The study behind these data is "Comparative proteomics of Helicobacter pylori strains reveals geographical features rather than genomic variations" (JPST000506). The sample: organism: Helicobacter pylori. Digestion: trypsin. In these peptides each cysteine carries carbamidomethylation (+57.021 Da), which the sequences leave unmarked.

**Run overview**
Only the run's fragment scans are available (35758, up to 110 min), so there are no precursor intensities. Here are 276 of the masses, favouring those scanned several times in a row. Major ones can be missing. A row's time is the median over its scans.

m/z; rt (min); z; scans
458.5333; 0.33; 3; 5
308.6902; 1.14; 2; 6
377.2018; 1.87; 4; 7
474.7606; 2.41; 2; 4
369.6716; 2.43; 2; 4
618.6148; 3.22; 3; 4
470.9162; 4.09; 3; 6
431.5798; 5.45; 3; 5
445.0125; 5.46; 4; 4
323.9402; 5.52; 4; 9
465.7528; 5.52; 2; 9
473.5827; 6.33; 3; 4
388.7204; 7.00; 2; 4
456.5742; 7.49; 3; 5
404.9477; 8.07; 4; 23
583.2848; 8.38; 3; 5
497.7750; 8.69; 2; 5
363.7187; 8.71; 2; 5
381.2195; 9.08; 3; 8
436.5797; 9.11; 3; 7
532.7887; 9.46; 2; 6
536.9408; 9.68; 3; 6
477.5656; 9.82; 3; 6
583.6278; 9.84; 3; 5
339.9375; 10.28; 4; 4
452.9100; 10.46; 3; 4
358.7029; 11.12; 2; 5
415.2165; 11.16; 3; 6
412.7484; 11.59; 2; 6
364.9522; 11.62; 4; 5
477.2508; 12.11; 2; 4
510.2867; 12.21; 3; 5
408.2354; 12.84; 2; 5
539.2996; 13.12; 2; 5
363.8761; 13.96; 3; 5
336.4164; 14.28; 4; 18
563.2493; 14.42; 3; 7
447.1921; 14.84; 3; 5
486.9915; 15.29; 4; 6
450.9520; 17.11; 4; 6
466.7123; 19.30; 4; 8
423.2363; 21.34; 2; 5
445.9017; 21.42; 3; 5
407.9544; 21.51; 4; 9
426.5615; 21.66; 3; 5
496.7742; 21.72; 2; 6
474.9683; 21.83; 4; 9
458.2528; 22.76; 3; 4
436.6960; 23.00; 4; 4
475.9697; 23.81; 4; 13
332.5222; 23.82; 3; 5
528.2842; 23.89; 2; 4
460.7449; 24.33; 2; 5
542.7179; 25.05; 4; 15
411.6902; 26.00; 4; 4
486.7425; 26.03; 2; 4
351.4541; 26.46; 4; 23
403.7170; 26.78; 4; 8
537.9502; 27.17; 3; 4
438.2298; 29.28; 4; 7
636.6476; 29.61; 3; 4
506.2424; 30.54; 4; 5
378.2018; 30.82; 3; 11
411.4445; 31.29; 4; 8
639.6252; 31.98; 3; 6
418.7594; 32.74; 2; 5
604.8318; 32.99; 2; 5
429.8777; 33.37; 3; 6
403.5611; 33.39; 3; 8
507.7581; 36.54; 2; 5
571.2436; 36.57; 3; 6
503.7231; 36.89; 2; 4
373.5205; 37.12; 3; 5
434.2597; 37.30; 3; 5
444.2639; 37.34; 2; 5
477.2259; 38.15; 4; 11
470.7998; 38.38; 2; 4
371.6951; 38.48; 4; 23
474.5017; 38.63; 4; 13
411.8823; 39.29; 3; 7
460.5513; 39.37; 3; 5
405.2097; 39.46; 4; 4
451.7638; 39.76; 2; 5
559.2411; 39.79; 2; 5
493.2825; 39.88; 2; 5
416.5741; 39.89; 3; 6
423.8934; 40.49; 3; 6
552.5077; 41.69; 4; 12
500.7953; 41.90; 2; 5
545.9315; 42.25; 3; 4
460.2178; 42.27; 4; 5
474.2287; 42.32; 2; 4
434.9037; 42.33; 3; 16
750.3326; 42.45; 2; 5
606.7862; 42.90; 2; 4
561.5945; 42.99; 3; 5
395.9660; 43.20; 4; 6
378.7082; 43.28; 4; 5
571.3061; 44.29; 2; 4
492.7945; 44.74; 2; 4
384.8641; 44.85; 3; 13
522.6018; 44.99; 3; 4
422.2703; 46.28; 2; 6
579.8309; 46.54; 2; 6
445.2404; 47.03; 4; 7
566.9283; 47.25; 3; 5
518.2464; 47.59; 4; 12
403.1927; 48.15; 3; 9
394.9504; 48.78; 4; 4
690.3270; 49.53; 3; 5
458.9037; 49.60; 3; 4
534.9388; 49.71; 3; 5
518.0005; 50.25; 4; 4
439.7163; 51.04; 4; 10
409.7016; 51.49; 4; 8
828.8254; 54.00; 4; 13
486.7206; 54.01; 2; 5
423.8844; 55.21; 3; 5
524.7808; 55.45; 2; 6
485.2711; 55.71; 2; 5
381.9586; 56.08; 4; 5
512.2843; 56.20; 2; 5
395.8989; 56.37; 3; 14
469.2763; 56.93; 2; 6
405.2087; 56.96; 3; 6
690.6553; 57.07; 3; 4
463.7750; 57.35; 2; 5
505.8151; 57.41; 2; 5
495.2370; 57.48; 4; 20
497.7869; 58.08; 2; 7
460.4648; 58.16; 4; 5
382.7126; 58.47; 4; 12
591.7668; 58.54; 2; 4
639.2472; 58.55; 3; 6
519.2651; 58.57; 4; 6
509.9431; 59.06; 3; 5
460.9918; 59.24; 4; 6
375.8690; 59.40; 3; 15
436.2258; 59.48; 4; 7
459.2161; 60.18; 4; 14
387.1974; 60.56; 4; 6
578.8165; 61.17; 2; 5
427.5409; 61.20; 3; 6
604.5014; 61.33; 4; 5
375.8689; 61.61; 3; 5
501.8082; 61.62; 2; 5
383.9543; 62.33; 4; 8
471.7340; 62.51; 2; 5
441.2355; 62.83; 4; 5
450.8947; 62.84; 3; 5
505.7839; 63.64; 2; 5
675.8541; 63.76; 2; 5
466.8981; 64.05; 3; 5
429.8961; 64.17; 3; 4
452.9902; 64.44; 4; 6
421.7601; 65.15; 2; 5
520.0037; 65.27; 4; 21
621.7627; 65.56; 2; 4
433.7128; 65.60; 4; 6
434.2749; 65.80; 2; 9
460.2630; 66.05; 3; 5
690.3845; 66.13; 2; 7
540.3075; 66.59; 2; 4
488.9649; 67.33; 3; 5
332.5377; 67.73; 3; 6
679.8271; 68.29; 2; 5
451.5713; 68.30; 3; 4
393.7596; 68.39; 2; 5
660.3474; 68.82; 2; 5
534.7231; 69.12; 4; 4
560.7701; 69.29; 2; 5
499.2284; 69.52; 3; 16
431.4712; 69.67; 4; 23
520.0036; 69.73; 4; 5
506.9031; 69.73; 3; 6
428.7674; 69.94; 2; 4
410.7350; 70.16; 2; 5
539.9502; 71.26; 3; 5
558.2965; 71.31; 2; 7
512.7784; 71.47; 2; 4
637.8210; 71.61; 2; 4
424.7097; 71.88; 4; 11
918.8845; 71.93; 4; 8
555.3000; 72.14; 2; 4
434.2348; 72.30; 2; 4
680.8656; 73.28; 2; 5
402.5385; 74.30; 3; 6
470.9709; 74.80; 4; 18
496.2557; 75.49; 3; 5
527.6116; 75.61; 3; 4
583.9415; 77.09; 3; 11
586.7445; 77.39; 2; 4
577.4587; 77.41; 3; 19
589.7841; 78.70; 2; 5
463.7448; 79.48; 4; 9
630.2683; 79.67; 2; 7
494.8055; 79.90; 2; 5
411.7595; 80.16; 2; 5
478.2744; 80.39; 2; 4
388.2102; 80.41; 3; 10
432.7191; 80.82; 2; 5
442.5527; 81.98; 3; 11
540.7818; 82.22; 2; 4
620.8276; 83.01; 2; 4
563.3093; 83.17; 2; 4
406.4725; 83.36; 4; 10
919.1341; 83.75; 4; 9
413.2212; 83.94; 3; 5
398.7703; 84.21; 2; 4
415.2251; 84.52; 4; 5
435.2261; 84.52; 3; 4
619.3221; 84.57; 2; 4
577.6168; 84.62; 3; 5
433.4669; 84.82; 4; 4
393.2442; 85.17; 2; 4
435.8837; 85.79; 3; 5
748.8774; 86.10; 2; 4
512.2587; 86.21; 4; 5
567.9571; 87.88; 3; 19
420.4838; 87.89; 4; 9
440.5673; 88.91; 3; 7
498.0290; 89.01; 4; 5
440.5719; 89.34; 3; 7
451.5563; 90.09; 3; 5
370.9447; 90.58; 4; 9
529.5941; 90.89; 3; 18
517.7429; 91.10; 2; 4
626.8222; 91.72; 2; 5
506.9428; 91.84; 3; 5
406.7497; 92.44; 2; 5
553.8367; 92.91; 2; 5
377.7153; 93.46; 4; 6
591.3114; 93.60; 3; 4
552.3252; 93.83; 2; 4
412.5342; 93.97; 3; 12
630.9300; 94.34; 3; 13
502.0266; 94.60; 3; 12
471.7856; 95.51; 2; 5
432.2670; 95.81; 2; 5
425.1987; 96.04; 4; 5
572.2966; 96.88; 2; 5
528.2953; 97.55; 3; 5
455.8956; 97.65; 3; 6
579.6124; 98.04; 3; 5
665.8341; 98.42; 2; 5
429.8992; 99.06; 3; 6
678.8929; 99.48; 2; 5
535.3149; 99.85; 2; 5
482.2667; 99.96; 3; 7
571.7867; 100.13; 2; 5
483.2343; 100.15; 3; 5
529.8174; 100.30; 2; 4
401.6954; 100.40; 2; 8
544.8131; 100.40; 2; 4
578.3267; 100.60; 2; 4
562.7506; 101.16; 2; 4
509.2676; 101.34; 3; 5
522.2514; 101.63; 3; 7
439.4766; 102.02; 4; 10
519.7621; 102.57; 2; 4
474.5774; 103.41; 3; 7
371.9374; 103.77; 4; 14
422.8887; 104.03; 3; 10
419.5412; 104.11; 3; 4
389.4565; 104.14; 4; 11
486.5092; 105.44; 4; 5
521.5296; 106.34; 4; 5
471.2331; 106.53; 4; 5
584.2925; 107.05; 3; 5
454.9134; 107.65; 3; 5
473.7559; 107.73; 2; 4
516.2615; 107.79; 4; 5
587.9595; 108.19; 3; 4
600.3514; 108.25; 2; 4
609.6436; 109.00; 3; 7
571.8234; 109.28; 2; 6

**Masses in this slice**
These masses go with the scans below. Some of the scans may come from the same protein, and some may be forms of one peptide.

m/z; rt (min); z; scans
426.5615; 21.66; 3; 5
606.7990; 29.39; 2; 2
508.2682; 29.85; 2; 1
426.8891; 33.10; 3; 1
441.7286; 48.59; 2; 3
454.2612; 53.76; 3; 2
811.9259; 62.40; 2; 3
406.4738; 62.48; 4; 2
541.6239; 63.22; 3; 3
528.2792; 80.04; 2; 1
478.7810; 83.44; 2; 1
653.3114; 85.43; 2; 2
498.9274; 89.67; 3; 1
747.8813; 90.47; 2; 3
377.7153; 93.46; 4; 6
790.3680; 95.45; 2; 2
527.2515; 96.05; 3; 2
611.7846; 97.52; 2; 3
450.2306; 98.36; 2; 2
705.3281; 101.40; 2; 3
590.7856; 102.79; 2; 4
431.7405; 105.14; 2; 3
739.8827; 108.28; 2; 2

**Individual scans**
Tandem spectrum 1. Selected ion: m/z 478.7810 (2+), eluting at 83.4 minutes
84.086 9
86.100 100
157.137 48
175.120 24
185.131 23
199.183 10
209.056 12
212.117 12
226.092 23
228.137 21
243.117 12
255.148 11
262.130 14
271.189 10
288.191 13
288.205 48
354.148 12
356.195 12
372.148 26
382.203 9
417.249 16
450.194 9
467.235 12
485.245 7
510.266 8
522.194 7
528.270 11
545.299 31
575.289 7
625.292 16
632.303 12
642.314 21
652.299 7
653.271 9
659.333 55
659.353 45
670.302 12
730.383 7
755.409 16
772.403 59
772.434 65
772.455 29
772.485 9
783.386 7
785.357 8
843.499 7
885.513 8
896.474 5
Labelled peaks: y1 +R 175.120 | y2 +L 288.205 | y3 +E 417.249 | y4 +Q 545.299 | y5 +N 659.353 | y6 +L 772.434 | y7 +L 885.513 | b2 +AL 185.131 | y5-NH3 642.314 | y6-NH3 755.409 | a2 157.137 | int(LNQ) 356.195 | imm L/I 86.100
Proposed peptide: ALLNQELR (99%)
Source protein: RelA/SpoT family protein (F7218_07255, A0A7K1P1Q0)

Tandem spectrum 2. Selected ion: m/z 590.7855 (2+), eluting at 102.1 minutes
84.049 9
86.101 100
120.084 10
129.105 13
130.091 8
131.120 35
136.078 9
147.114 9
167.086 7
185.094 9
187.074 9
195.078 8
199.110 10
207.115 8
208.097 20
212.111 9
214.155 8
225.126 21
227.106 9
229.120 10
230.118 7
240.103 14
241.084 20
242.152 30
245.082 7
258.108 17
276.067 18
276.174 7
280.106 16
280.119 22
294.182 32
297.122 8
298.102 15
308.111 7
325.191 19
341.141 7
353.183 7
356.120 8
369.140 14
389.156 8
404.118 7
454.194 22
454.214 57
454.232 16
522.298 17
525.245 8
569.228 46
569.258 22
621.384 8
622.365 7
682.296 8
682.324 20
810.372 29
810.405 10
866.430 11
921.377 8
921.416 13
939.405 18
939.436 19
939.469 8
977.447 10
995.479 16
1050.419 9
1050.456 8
Labelled peaks: y1 +K 147.114 | y2 +F 294.182 | y3 +C 454.214 | y4 +D 569.228 | y5 +I 682.324 | y7 +GA 810.372 | y8 +E 939.436 | b2 +LQ 242.152 | y8-H2O 921.416 | y9-NH3 1050.456 | y9-H2O^2 525.245 | b2-NH3 225.126 | b3-H2O 353.183 | a2 214.155 | int(EGA) 258.108
Proposed peptide: LQEGAIDCFK (99%)
Source protein: 6,7-dimethyl-8-ribityllumazine synthase (ribH, A0A6F8EW73)

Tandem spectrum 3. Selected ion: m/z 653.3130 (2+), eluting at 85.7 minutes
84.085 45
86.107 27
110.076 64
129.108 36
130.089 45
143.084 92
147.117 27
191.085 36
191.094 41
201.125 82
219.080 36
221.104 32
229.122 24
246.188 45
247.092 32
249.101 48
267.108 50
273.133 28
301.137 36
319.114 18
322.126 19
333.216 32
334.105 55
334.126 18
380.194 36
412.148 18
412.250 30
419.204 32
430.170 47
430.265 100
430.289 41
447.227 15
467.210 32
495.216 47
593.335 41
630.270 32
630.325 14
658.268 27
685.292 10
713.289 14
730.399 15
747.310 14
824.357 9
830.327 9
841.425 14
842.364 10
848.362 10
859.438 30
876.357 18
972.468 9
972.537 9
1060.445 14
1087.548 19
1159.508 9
Labelled peaks: y3 +SVK 333.216 | y4 +P 430.265 | y5 +Y 593.335 | y6 +H 730.399 | y7 +E 859.438 | y9 +DI 1087.548 | b2 +SM 219.080 | b3 +D 334.105 | b6 +IEH 713.289 | b7 +Y 876.357 | b9 +PS 1060.445 | b10 +V 1159.508 | y1-NH3 130.089 | y4-H2O 412.250 | y7-H2O 841.425 | a2 191.085 | a7 848.362 | int(IEH) 380.194 | int(EHY) 430.170 | int(YPSV) 447.227
Proposed peptide: SMDIEHYPSVK (99%)
Source protein: Lipoprotein (HGK51_00405, A0ABD7CBN2)

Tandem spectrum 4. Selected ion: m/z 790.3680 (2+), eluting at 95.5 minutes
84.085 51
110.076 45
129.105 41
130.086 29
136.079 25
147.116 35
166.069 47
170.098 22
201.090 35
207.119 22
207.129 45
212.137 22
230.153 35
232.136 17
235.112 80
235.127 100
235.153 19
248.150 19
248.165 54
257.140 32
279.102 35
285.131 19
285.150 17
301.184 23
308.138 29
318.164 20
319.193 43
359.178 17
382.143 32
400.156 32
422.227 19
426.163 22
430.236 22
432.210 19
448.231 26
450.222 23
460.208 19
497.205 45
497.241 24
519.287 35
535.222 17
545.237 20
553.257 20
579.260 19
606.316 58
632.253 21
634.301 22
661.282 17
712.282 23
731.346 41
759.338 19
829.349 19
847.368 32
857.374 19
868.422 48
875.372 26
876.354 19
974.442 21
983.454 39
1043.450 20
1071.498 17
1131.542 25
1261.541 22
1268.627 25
Labelled peaks: y2 +TK 248.165 | y3 +A 319.193 | y5 +AE 519.287 | y6 +S 606.316 | y9 +DYV 983.454 | y11^2 +HF 634.301 | b8 875.372 | b9 +V 974.442 | b12 +SAE 1261.541 | y1-NH3 130.086 | y2-H2O 230.153 | y3-H2O 301.184 | y4-H2O 430.236 | b6-H2O 579.260 | b8-H2O 857.374 | b10-H2O 1043.450
Proposed peptide: GGTPHFDYVSAEATK (99%)
Source protein: 6,7-dimethyl-8-ribityllumazine synthase (ribH, A0A6F8EW73)

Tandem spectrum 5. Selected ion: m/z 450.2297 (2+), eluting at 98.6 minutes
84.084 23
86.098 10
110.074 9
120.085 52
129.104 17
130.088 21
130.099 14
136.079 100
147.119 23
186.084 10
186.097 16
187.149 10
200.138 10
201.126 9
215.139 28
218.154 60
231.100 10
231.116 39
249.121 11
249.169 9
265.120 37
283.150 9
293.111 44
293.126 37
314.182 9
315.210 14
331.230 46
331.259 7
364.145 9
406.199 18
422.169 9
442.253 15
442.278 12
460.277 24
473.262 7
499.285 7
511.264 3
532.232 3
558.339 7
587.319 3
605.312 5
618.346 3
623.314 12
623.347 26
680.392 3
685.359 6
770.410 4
Labelled peaks: y2 +AK 218.154 | y3 +L 331.230 | y4 +E 460.277 | y5 +Y 623.347 | y6 +F 770.410 | y1-H2O 129.104 | y1-NH3 130.088 | y2-H2O 200.138 | y2-NH3 201.126 | b3-H2O 422.169 | a2 249.121 | int(YEL) 406.199 | imm L/I 86.098
Proposed peptide: EFYELAK (99%)
Source protein: RelA/SpoT family protein (F7218_07255, A0A7K1P1Q0)

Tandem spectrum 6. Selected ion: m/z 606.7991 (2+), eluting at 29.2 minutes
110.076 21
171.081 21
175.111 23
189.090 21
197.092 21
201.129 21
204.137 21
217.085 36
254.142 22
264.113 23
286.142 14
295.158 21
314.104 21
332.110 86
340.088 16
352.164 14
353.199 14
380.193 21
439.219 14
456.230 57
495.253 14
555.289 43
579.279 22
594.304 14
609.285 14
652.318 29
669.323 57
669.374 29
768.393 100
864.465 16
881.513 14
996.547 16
Labelled peaks: y4 456.230 | y5 +V 555.289 | y8 +IVN 881.513 | b2 +TD 217.085 | b3 +D 332.110 | y6-NH3 652.318 | y8-NH3 864.465 | b3-H2O 314.104 | a2 189.090
Proposed peptide: TDDIVNVSGHR (90%)
Source protein: Acetyl-coenzyme A synthetase (acsA, O25686)

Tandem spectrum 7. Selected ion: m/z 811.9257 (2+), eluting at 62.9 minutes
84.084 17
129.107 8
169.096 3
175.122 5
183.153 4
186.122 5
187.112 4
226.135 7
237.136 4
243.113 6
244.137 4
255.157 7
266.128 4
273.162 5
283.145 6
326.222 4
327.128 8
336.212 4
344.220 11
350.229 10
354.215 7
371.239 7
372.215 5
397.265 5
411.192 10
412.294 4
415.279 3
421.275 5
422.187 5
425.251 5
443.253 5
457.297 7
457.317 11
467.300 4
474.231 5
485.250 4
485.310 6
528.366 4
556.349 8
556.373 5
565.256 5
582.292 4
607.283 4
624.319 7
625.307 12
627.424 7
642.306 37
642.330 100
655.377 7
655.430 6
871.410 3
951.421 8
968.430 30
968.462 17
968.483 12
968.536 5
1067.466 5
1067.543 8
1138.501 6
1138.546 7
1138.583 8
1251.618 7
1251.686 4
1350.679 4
Labelled peaks: y1 +R 175.122 | y6 642.330 | y8 +ND 871.410 | y9 +P 968.462 | y10 +V 1067.543 | y11 +A 1138.546 | b2 +KG 186.122 | b3 +S 273.162 | b5 +VI 485.310 | b6 +A 556.349 | b7 +V 655.430 | y6-NH3 625.307 | y9-NH3 951.421 | b2-NH3 169.096 | b4-H2O 354.215 | b5-H2O 467.300 | b9-NH3^2 425.251 | a5 457.317 | a7 627.424
Proposed peptide: KGSVIAVPNDPANQGR (90%)
Source protein: Lipoprotein (C2842_08120, A0AAC8N3Q8)

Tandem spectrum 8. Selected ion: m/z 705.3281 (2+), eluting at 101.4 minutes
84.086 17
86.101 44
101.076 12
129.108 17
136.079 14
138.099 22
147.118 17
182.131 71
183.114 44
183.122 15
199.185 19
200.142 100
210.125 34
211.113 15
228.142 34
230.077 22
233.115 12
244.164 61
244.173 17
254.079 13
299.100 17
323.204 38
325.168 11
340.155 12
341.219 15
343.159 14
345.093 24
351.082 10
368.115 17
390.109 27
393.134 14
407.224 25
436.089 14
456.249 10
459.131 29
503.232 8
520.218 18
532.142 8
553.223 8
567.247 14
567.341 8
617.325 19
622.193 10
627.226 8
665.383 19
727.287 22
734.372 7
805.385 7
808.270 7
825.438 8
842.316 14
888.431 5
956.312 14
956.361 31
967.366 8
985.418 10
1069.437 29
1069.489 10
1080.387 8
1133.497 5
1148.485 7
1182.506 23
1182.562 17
Labelled peaks: y2 +PK 244.164 | y3 +Y 407.224 | y4 +C 567.247 | y5 +C 727.287 | y6 +D 842.316 | y7 +N 956.361 | y8 +L 1069.437 | y9 +L 1182.506 | b3 +QVL 341.219 | b2-H2O 210.125 | b3-H2O 323.204 | b8-H2O 985.418 | b9-H2O 1148.485 | a2 200.142 | int(LND) 343.159
Proposed peptide: QVLLNDCCYPK (99%)
Source protein: RelA/SpoT family protein (F7218_07255, A0A7K1P1Q0)

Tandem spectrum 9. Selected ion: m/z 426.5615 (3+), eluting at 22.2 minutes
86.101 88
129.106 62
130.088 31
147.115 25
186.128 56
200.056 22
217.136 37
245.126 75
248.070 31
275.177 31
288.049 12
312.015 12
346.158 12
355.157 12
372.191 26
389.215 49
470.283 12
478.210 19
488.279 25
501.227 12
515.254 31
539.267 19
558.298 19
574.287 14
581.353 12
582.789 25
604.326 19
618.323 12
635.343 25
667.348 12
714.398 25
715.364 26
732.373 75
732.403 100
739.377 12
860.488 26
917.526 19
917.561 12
Labelled peaks: y1 +K 147.115 | y4 +NGA 389.215 | y5 +V 488.279 | y6 +F 635.343 | y7 +P 732.403 | y8 +K 860.488 | y9 +G 917.526 | y11^2 +SC 582.789 | y1-NH3 130.088 | y4-NH3 372.191 | y6-NH3 618.323 | y7-NH3 715.364 | y11-NH3^2 574.287
Proposed peptide: LSCGKPFVNGAK (99%)
Source protein: Large ribosomal subunit protein bL21 (rplU, P56046)

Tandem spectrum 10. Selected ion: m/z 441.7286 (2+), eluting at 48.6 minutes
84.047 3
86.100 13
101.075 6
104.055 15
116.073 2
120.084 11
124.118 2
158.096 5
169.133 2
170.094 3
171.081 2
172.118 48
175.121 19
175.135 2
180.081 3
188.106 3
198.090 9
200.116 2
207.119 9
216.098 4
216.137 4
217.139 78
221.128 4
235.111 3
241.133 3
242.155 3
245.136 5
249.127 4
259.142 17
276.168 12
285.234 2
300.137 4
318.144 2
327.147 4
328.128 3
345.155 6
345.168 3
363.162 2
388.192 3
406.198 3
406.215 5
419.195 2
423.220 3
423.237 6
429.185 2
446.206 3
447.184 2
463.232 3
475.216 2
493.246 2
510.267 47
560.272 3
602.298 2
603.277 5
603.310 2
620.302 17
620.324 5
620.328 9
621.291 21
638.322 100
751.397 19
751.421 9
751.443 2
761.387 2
Labelled peaks: y1 +R 175.121 | y2 +T 276.168 | y3 +F 423.237 | y4 +S 510.267 | y5 +Q 638.322 | y6 +I 751.421 | b2 +MI 245.136 | y1-NH3 158.096 | y2-NH3 259.142 | y3-NH3 406.215 | y4-NH3 493.246 | y5-H2O 620.324 | y5-NH3 621.291 | a2 217.139 | int(QS-H2O) 198.090 | int(QS) 216.098 | int(SF) 235.111 | imm L/I 86.100 | imm M 104.055 | imm F 120.084
Proposed peptide: MIQSFTR (99%)
Source protein: Large ribosomal subunit protein uL14 (rplN, P56039)

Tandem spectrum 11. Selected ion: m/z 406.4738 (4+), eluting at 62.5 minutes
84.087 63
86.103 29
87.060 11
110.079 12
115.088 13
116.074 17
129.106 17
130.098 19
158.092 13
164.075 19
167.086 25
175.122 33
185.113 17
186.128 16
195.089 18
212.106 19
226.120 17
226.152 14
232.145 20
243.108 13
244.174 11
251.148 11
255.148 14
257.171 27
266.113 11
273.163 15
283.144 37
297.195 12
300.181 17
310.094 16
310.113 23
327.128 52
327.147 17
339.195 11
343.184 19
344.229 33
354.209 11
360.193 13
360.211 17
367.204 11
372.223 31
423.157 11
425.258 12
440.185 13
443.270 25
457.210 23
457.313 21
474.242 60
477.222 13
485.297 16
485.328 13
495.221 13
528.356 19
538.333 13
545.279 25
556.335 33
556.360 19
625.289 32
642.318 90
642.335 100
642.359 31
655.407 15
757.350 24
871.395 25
The same neutral mass as scan 7, in a different charge state and at about the same time. Recurring here: scan 7's b6, y1, y6 and y8.
Labelled peaks: y1 +R 175.122 | y2 +G 232.145 | y3 +Q 360.193 | y4 +N 474.242 | y5 +A 545.279 | y6 +P 642.335 | y7 +D 757.350 | y8 +N 871.395 | b4 372.223 | b6 +IA 556.335 | b7 +V 655.407 | y1-NH3 158.092 | y4-NH3 457.210 | b3-H2O 255.148 | b4-H2O 354.209 | b6-H2O 538.333 | a4 344.229 | int(PND) 327.128 | int(PNDPA) 495.221
Proposed peptide: KGSVIAVPNDPANQGR (99%)
Source protein: Lipoprotein (C2842_08120, A0AAC8N3Q8)

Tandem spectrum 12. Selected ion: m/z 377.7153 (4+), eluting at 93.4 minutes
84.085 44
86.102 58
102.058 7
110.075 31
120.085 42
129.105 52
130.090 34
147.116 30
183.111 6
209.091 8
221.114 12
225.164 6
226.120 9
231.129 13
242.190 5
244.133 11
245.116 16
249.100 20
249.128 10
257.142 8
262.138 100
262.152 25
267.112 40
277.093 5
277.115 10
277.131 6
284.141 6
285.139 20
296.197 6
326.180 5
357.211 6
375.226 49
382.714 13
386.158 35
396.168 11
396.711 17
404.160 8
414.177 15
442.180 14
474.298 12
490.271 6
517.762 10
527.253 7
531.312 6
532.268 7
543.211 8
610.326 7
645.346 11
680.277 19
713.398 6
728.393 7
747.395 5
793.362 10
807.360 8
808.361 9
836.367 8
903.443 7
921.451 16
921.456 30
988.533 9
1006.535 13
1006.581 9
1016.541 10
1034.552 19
Labelled peaks: y2 +DK 262.138 | y3 +L 375.226 | y4 +V 474.298 | b2 +LK 242.190 | b5 +HEH 645.346 | b6^2 +F 396.711 | b7 +E 921.456 | b8 +L 1034.552 | y2-H2O 244.133 | y2-NH3 245.116 | y3-H2O 357.211 | b2-NH3 225.164 | b4-H2O 490.271 | b7-H2O 903.443 | b8-H2O 1016.541 | int(EHF-H2O) 396.168 | int(EHF) 414.177 | int(KHEH) 532.268
Proposed peptide: LKHEHFELVLDK (99%)
Source protein: Biotin carboxyl carrier protein of acetyl-CoA carboxylase (B0X56_06820, A0ABD6QVW9)

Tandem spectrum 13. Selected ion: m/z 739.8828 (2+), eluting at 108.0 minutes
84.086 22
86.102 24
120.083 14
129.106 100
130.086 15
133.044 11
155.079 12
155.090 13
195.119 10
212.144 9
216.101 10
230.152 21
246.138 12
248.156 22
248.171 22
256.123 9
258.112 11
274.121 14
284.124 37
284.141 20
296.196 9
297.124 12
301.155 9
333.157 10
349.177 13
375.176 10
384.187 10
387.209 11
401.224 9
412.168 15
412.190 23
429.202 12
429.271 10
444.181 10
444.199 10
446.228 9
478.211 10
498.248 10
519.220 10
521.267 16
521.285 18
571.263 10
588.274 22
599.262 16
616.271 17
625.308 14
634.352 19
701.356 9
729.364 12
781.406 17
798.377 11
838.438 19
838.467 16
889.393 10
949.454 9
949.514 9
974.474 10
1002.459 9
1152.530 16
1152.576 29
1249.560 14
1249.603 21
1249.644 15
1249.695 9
Labelled peaks: y2 +TK 248.156 | y4 +CI 521.267 | y5 +L 634.352 | y6 +F 781.406 | y7 +G 838.438 | y10 +GEQ 1152.576 | y11 +P 1249.644 | y11^2 625.308 | b2 +TK 230.152 | y1-NH3 130.086 | y8-NH3 949.454 | imm F 120.083
Proposed peptide: TKPGEQGFLCITK (99%)
Source protein: Acetyl-coenzyme A synthetase (acsA, O25686)

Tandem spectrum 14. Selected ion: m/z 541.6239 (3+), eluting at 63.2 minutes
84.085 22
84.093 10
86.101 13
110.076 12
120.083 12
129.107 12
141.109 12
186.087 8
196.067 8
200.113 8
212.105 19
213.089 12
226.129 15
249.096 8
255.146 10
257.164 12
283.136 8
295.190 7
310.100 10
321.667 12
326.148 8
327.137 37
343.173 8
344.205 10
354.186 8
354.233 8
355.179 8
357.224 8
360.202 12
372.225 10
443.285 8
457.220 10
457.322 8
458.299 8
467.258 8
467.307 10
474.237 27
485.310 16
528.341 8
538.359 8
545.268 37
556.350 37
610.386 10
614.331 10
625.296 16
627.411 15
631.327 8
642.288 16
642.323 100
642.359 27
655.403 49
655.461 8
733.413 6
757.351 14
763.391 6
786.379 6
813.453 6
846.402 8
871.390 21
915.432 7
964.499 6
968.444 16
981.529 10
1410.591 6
Same neutral mass as scan 7, at another charge and at about the same time. Recurring here: scan 7's b5, b6, y6, y8 and y9.
Labelled peaks: y3 +QGR 360.202 | y4 +N 474.237 | y5 +A 545.268 | y6 +P 642.323 | y6^2 321.667 | y7 +D 757.351 | y8 +N 871.390 | y9 +P 968.444 | b4 372.225 | b5 +I 485.310 | b6 +A 556.350 | b7 +V 655.403 | b10 +PND 981.529 | y3-NH3 343.173 | y4-NH3 457.220 | y6-NH3 625.296 | b3-H2O 255.146 | b10-NH3 964.499 | a7 627.411 | int(AN) 186.087 | int(PAN) 283.136
Proposed peptide: KGSVIAVPNDPANQGR (99%)
Source protein: Lipoprotein (C2842_08120, A0AAC8N3Q8)

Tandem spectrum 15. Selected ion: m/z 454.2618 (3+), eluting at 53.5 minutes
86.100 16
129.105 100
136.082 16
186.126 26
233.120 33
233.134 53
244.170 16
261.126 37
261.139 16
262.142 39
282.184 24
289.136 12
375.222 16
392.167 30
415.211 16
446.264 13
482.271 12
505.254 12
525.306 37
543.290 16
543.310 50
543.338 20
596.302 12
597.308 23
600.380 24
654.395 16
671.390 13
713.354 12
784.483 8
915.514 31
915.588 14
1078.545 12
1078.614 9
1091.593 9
Labelled peaks: y2 +DK 262.142 | y3 +L 375.222 | y4 +A 446.264 | y5 +P 543.310 | y7 +LK 784.483 | y9 +YM 1078.614 | b2 +GK 186.126 | b8 915.514 | y5-H2O 525.306 | y6-NH3 654.395 | int(PAL) 282.184 | int(PYM) 392.167 | int(PYML) 505.254
Proposed peptide: GKPYMLKPALDK (99%)
Source protein: Acetyl-coenzyme A synthetase (acsA, O25686)

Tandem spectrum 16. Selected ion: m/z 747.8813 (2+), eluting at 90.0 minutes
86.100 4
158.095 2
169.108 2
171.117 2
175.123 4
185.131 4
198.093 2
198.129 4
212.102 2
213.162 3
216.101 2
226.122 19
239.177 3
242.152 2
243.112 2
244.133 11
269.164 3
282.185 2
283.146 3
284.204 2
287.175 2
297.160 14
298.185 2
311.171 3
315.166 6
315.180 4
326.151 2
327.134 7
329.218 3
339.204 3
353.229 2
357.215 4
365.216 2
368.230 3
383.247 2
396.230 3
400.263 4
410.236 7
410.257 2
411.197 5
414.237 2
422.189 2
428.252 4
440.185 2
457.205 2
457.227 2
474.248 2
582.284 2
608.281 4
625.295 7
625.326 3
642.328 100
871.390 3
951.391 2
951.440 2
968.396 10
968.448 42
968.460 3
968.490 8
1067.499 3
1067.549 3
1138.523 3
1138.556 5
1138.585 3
Against scan 7, this peptide measures about 128.09 Da lighter. Recurring here: that scan's y6, y8, y9 and y11. Shifted by that mass: that scan's b5 to 357.215 (b4 here), b6 to 428.252 (b5 here).
Labelled peaks: y4 474.248 | y6 +PA 642.328 | y8 +ND 871.390 | y9 +P 968.460 | y11 +AV 1138.556 | b3 +GSV 244.133 | b4 +I 357.215 | b5 +A 428.252 | y1-NH3 158.095 | y6-NH3 625.295 | y9-NH3 951.440 | b3-H2O 226.122 | b4-H2O 339.204 | b5-H2O 410.236 | a4 329.218 | int(IA) 185.131 | int(VI) 213.162 | int(NQ) 243.112 | int(VPN) 311.171 | int(PANQ) 411.197
Proposed peptide: GSVIAVPNDPANQGR (99%)
Source protein: Lipoprotein (C2842_08120, A0AAC8N3Q8)

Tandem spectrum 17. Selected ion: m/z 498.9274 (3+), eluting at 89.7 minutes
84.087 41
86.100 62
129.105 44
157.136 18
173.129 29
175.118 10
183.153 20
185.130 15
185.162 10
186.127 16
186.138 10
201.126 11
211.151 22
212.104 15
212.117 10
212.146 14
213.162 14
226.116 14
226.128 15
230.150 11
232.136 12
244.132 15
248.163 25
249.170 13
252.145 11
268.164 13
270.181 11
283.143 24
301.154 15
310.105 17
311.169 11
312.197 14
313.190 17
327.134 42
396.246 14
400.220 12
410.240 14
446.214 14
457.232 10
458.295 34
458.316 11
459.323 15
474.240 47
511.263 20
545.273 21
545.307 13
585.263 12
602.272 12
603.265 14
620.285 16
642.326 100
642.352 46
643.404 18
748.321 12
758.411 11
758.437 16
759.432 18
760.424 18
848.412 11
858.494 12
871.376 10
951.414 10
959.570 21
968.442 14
The same neutral mass as scan 16, at another charge and at about the same time. Recurring here: scan 16's b3, y4, y6 and y9.
Labelled peaks: y1 +R 175.118 | y2 +G 232.136 | y4 +NQ 474.240 | y5 +A 545.273 | y6 +P 642.326 | y9 +PND 968.442 | b3 +GSV 244.132 | y9-NH3 951.414 | b3-H2O 226.116 | b5-H2O 410.240 | int(AVP) 268.164 | int(VPN) 311.169
Proposed peptide: GSVIAVPNDPANQGR (99%)
Source protein: Lipoprotein (C2842_08120, A0AAC8N3Q8)

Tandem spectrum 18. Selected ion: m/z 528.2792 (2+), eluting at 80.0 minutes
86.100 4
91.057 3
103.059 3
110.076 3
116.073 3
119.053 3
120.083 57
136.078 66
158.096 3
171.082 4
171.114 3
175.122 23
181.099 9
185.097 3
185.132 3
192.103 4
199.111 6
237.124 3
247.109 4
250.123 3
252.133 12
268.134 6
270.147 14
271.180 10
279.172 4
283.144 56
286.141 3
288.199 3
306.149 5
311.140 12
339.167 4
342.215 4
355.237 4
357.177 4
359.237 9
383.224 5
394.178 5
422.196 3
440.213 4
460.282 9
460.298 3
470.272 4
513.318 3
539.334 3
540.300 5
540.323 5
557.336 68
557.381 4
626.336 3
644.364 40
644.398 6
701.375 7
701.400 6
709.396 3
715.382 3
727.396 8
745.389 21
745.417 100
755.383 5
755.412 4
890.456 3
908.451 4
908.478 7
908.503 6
Labelled peaks: y1 +R 175.122 | y2 +I 288.199 | y3 +A 359.237 | y4 +T 460.282 | y5 +P 557.336 | y5^2 279.172 | y6 +S 644.364 | y7 +T 745.417 | y8 +Y 908.478 | b2 +FY 311.140 | y2-NH3 271.180 | y3-NH3 342.215 | y5-H2O 539.334 | y5-NH3 540.323 | y7-H2O 727.396 | y8-H2O 890.456 | b3-H2O 394.178 | a2 283.144 | int(SPTA) 357.177 | int(PTAI) 383.224 | imm F 120.083 | imm Y 136.078
Proposed peptide: FYTSPTAIR (99%)
Source protein: Acetyl-coenzyme A synthetase (acsA, O25686)

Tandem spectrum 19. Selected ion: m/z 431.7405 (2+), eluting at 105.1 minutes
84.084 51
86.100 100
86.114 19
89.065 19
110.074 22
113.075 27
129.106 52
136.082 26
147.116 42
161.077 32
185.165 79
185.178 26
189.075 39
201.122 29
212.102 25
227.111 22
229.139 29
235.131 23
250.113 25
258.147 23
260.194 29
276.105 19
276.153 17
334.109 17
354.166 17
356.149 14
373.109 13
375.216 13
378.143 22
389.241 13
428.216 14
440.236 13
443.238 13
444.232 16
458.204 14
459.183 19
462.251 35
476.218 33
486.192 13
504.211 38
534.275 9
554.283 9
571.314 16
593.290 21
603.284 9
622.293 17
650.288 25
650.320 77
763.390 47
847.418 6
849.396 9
Labelled peaks: y1 +K 147.116 | y2 +L 260.194 | y3 +D 375.216 | y4 +S 462.251 | y5 +M 593.290 | y6 +G 650.320 | y7 +L 763.390 | b6 603.284 | a2 185.165
Proposed peptide: VLGMSDLK (99%)
Source protein: Lipoprotein (HGK51_00405, A0ABD7CBN2)

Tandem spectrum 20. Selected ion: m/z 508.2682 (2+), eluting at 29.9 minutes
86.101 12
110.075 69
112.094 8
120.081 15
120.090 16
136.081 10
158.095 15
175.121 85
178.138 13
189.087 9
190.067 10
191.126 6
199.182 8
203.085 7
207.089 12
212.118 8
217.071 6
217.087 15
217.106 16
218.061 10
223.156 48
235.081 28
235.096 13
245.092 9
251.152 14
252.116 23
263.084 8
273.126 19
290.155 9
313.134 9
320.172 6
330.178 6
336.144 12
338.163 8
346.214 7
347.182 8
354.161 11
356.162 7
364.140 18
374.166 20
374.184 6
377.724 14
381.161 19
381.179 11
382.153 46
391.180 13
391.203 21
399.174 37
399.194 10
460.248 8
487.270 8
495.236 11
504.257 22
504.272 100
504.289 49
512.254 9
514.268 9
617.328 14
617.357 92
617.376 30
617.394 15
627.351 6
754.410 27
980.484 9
Labelled peaks: y1 +R 175.121 | y4 +ITD 504.272 | y5 +I 617.357 | y6 +H 754.410 | b3 +FNH 399.174 | b4 +I 512.254 | y1-NH3 158.095 | y3-NH3 374.166 | b2-NH3 245.092 | b3-H2O 381.161 | b3-NH3 382.153 | b4-NH3 495.236 | imm F 120.081
Proposed peptide: FNHIITDR (95%)
Source protein: 6,7-dimethyl-8-ribityllumazine synthase (ribH, A0A6F8EW73)

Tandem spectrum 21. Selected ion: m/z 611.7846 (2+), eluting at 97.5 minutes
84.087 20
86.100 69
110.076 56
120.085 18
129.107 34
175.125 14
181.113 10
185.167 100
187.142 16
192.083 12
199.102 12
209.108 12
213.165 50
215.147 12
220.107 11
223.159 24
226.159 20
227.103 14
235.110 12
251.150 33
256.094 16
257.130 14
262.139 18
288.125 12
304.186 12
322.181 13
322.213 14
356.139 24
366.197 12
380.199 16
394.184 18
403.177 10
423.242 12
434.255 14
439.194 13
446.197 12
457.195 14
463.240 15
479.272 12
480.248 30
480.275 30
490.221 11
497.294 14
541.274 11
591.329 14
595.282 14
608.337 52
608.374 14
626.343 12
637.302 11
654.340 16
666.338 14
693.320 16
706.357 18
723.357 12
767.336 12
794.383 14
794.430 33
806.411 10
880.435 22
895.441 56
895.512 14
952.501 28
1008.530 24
Labelled peaks: y2 +DK 262.139 | y4 +FA 480.248 | y5 +D 595.282 | y6 +K 723.357
Proposed peptide: SQHM[+15.9949]KDFADK (30%)
Source protein: DNA translocase FtsK (EGV97_00525, A0A4Y4XDQ9), if the peptide is right

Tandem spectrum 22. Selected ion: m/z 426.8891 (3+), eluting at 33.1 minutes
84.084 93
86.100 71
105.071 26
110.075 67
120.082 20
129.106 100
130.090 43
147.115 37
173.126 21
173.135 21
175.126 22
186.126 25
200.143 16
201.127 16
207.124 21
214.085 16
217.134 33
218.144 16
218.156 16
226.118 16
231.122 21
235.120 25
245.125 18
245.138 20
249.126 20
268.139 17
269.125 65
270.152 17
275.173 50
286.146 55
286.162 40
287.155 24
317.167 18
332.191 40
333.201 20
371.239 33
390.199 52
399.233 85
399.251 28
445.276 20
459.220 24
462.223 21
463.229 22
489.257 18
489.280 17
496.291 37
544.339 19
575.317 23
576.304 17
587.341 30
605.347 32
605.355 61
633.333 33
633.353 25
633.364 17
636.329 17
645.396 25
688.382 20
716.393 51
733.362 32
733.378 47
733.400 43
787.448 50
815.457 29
Against scan 9, the neutral mass is about 0.98 Da heavier. Shared peaks include scan 9's y1. Shifted by that mass: scan 9's y4 to 390.199, y5 to 489.257, y6 to 636.329, y7 to 733.378.
Labelled peaks: y1 +K 147.115 | y3 +GA 275.173 | y4 +N[+0.9840] 390.199 | y5 +V 489.257 | y5^2 245.138 | y6 +F 636.329 | y7 +P 733.378 | b2 +LS 201.127 | a2 173.126 | imm F 120.082
Proposed peptide: LSCGKPFVN[+0.9840]GAK (90%)
Source protein: Large ribosomal subunit protein bL21 (rplU, P56046)

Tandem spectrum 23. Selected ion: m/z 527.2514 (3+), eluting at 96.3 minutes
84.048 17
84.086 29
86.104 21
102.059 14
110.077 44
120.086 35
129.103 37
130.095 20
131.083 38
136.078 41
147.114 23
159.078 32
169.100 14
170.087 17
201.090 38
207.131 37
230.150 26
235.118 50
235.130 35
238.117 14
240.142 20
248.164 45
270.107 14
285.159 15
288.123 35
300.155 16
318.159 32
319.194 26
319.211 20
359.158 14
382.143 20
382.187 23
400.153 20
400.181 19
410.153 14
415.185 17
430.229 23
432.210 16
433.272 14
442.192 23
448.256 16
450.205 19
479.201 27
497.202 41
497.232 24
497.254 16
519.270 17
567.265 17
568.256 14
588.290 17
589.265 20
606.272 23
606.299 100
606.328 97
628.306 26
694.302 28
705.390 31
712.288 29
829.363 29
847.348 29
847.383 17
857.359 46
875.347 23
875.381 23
The same neutral mass as scan 4, at another charge. The peaks in common include scan 4's b8, y2 and y3.
Labelled peaks: y1 +K 147.114 | y2 +T 248.164 | y3 +A 319.194 | y5 +AE 519.270 | y6 +S 606.299 | y7 +V 705.390 | b5 450.205 | b8 +FDY 875.381 | y1-H2O 129.103 | y2-H2O 230.150 | y4-H2O 430.229 | y6-H2O 588.290 | b7-H2O 694.302 | b8-H2O 857.359 | int(SAEA) 359.158 | int(PHF) 382.187 | imm Y 136.078
Proposed peptide: GGTPHFDYVSAEATK (99%)
Source protein: 6,7-dimethyl-8-ribityllumazine synthase (ribH, A0A6F8EW73)

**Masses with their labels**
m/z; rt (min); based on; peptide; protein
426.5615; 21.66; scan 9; LSCGKPFVNGAK; rplU
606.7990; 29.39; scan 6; TDDIVNVSGHR; acsA
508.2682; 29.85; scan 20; FNHIITDR; ribH
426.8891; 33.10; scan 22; LSCGKPFVN[+0.9840]GAK; rplU
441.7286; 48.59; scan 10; MIQSFTR; rplN
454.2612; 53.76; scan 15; GKPYMLKPALDK; acsA
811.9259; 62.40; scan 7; KGSVIAVPNDPANQGR; Lipoprotein (A0AAC8N3Q8)
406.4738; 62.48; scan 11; KGSVIAVPNDPANQGR; Lipoprotein (A0AAC8N3Q8)
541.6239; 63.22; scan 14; KGSVIAVPNDPANQGR; Lipoprotein (A0AAC8N3Q8)
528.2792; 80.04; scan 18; FYTSPTAIR; acsA
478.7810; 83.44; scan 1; ALLNQELR; RelA/SpoT family protein (A0A7K1P1Q0)
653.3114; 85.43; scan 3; SMDIEHYPSVK; Lipoprotein (A0ABD7CBN2)
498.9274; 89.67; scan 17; GSVIAVPNDPANQGR; Lipoprotein (A0AAC8N3Q8)
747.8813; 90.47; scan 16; GSVIAVPNDPANQGR; Lipoprotein (A0AAC8N3Q8)
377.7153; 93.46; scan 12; LKHEHFELVLDK; Biotin carboxyl carrier protein of acetyl-CoA carboxylase (A0ABD6QVW9)
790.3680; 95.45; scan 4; GGTPHFDYVSAEATK; ribH
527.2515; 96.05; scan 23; GGTPHFDYVSAEATK; ribH
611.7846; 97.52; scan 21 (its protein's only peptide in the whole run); SQHM[+15.9949]KDFADK (only a guess); DNA translocase FtsK (A0A4Y4XDQ9), if the peptide is right (rests on one peptide)
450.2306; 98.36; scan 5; EFYELAK; RelA/SpoT family protein (A0A7K1P1Q0)
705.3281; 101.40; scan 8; QVLLNDCCYPK; RelA/SpoT family protein (A0A7K1P1Q0)
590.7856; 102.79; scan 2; LQEGAIDCFK; ribH
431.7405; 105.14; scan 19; VLGMSDLK; Lipoprotein (A0ABD7CBN2)
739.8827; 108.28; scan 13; TKPGEQGFLCITK; acsA

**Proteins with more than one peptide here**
- Scans 1, 5 and 8: 3 peptides of RelA/SpoT family protein (F7218_07255, A0A7K1P1Q0). These scans cover residues 404-410, 461-468 and 634-644 of its 775 residues.
- Scans 2, 4, 20 and 23: 3 peptides of 6,7-dimethyl-8-ribityllumazine synthase (ribH, A0A6F8EW73). These scans cover residues 23-40 and 85-99 of its 156 residues.
- Scans 3 and 19: 2 peptides of Lipoprotein (HGK51_00405, A0ABD7CBN2). These scans cover residues 112-122 and 437-444 of its 457 residues.
- Scans 6, 13, 15 and 18: 4 peptides of Acetyl-coenzyme A synthetase (acsA, O25686). These scans cover residues 199-210, 360-368, 462-474 and 526-536 of its 662 residues.
- Scans 7, 11, 14, 16 and 17: 2 peptides of Lipoprotein (C2842_08120, A0AAC8N3Q8). These scans cover residues 134-149 of its 271 residues.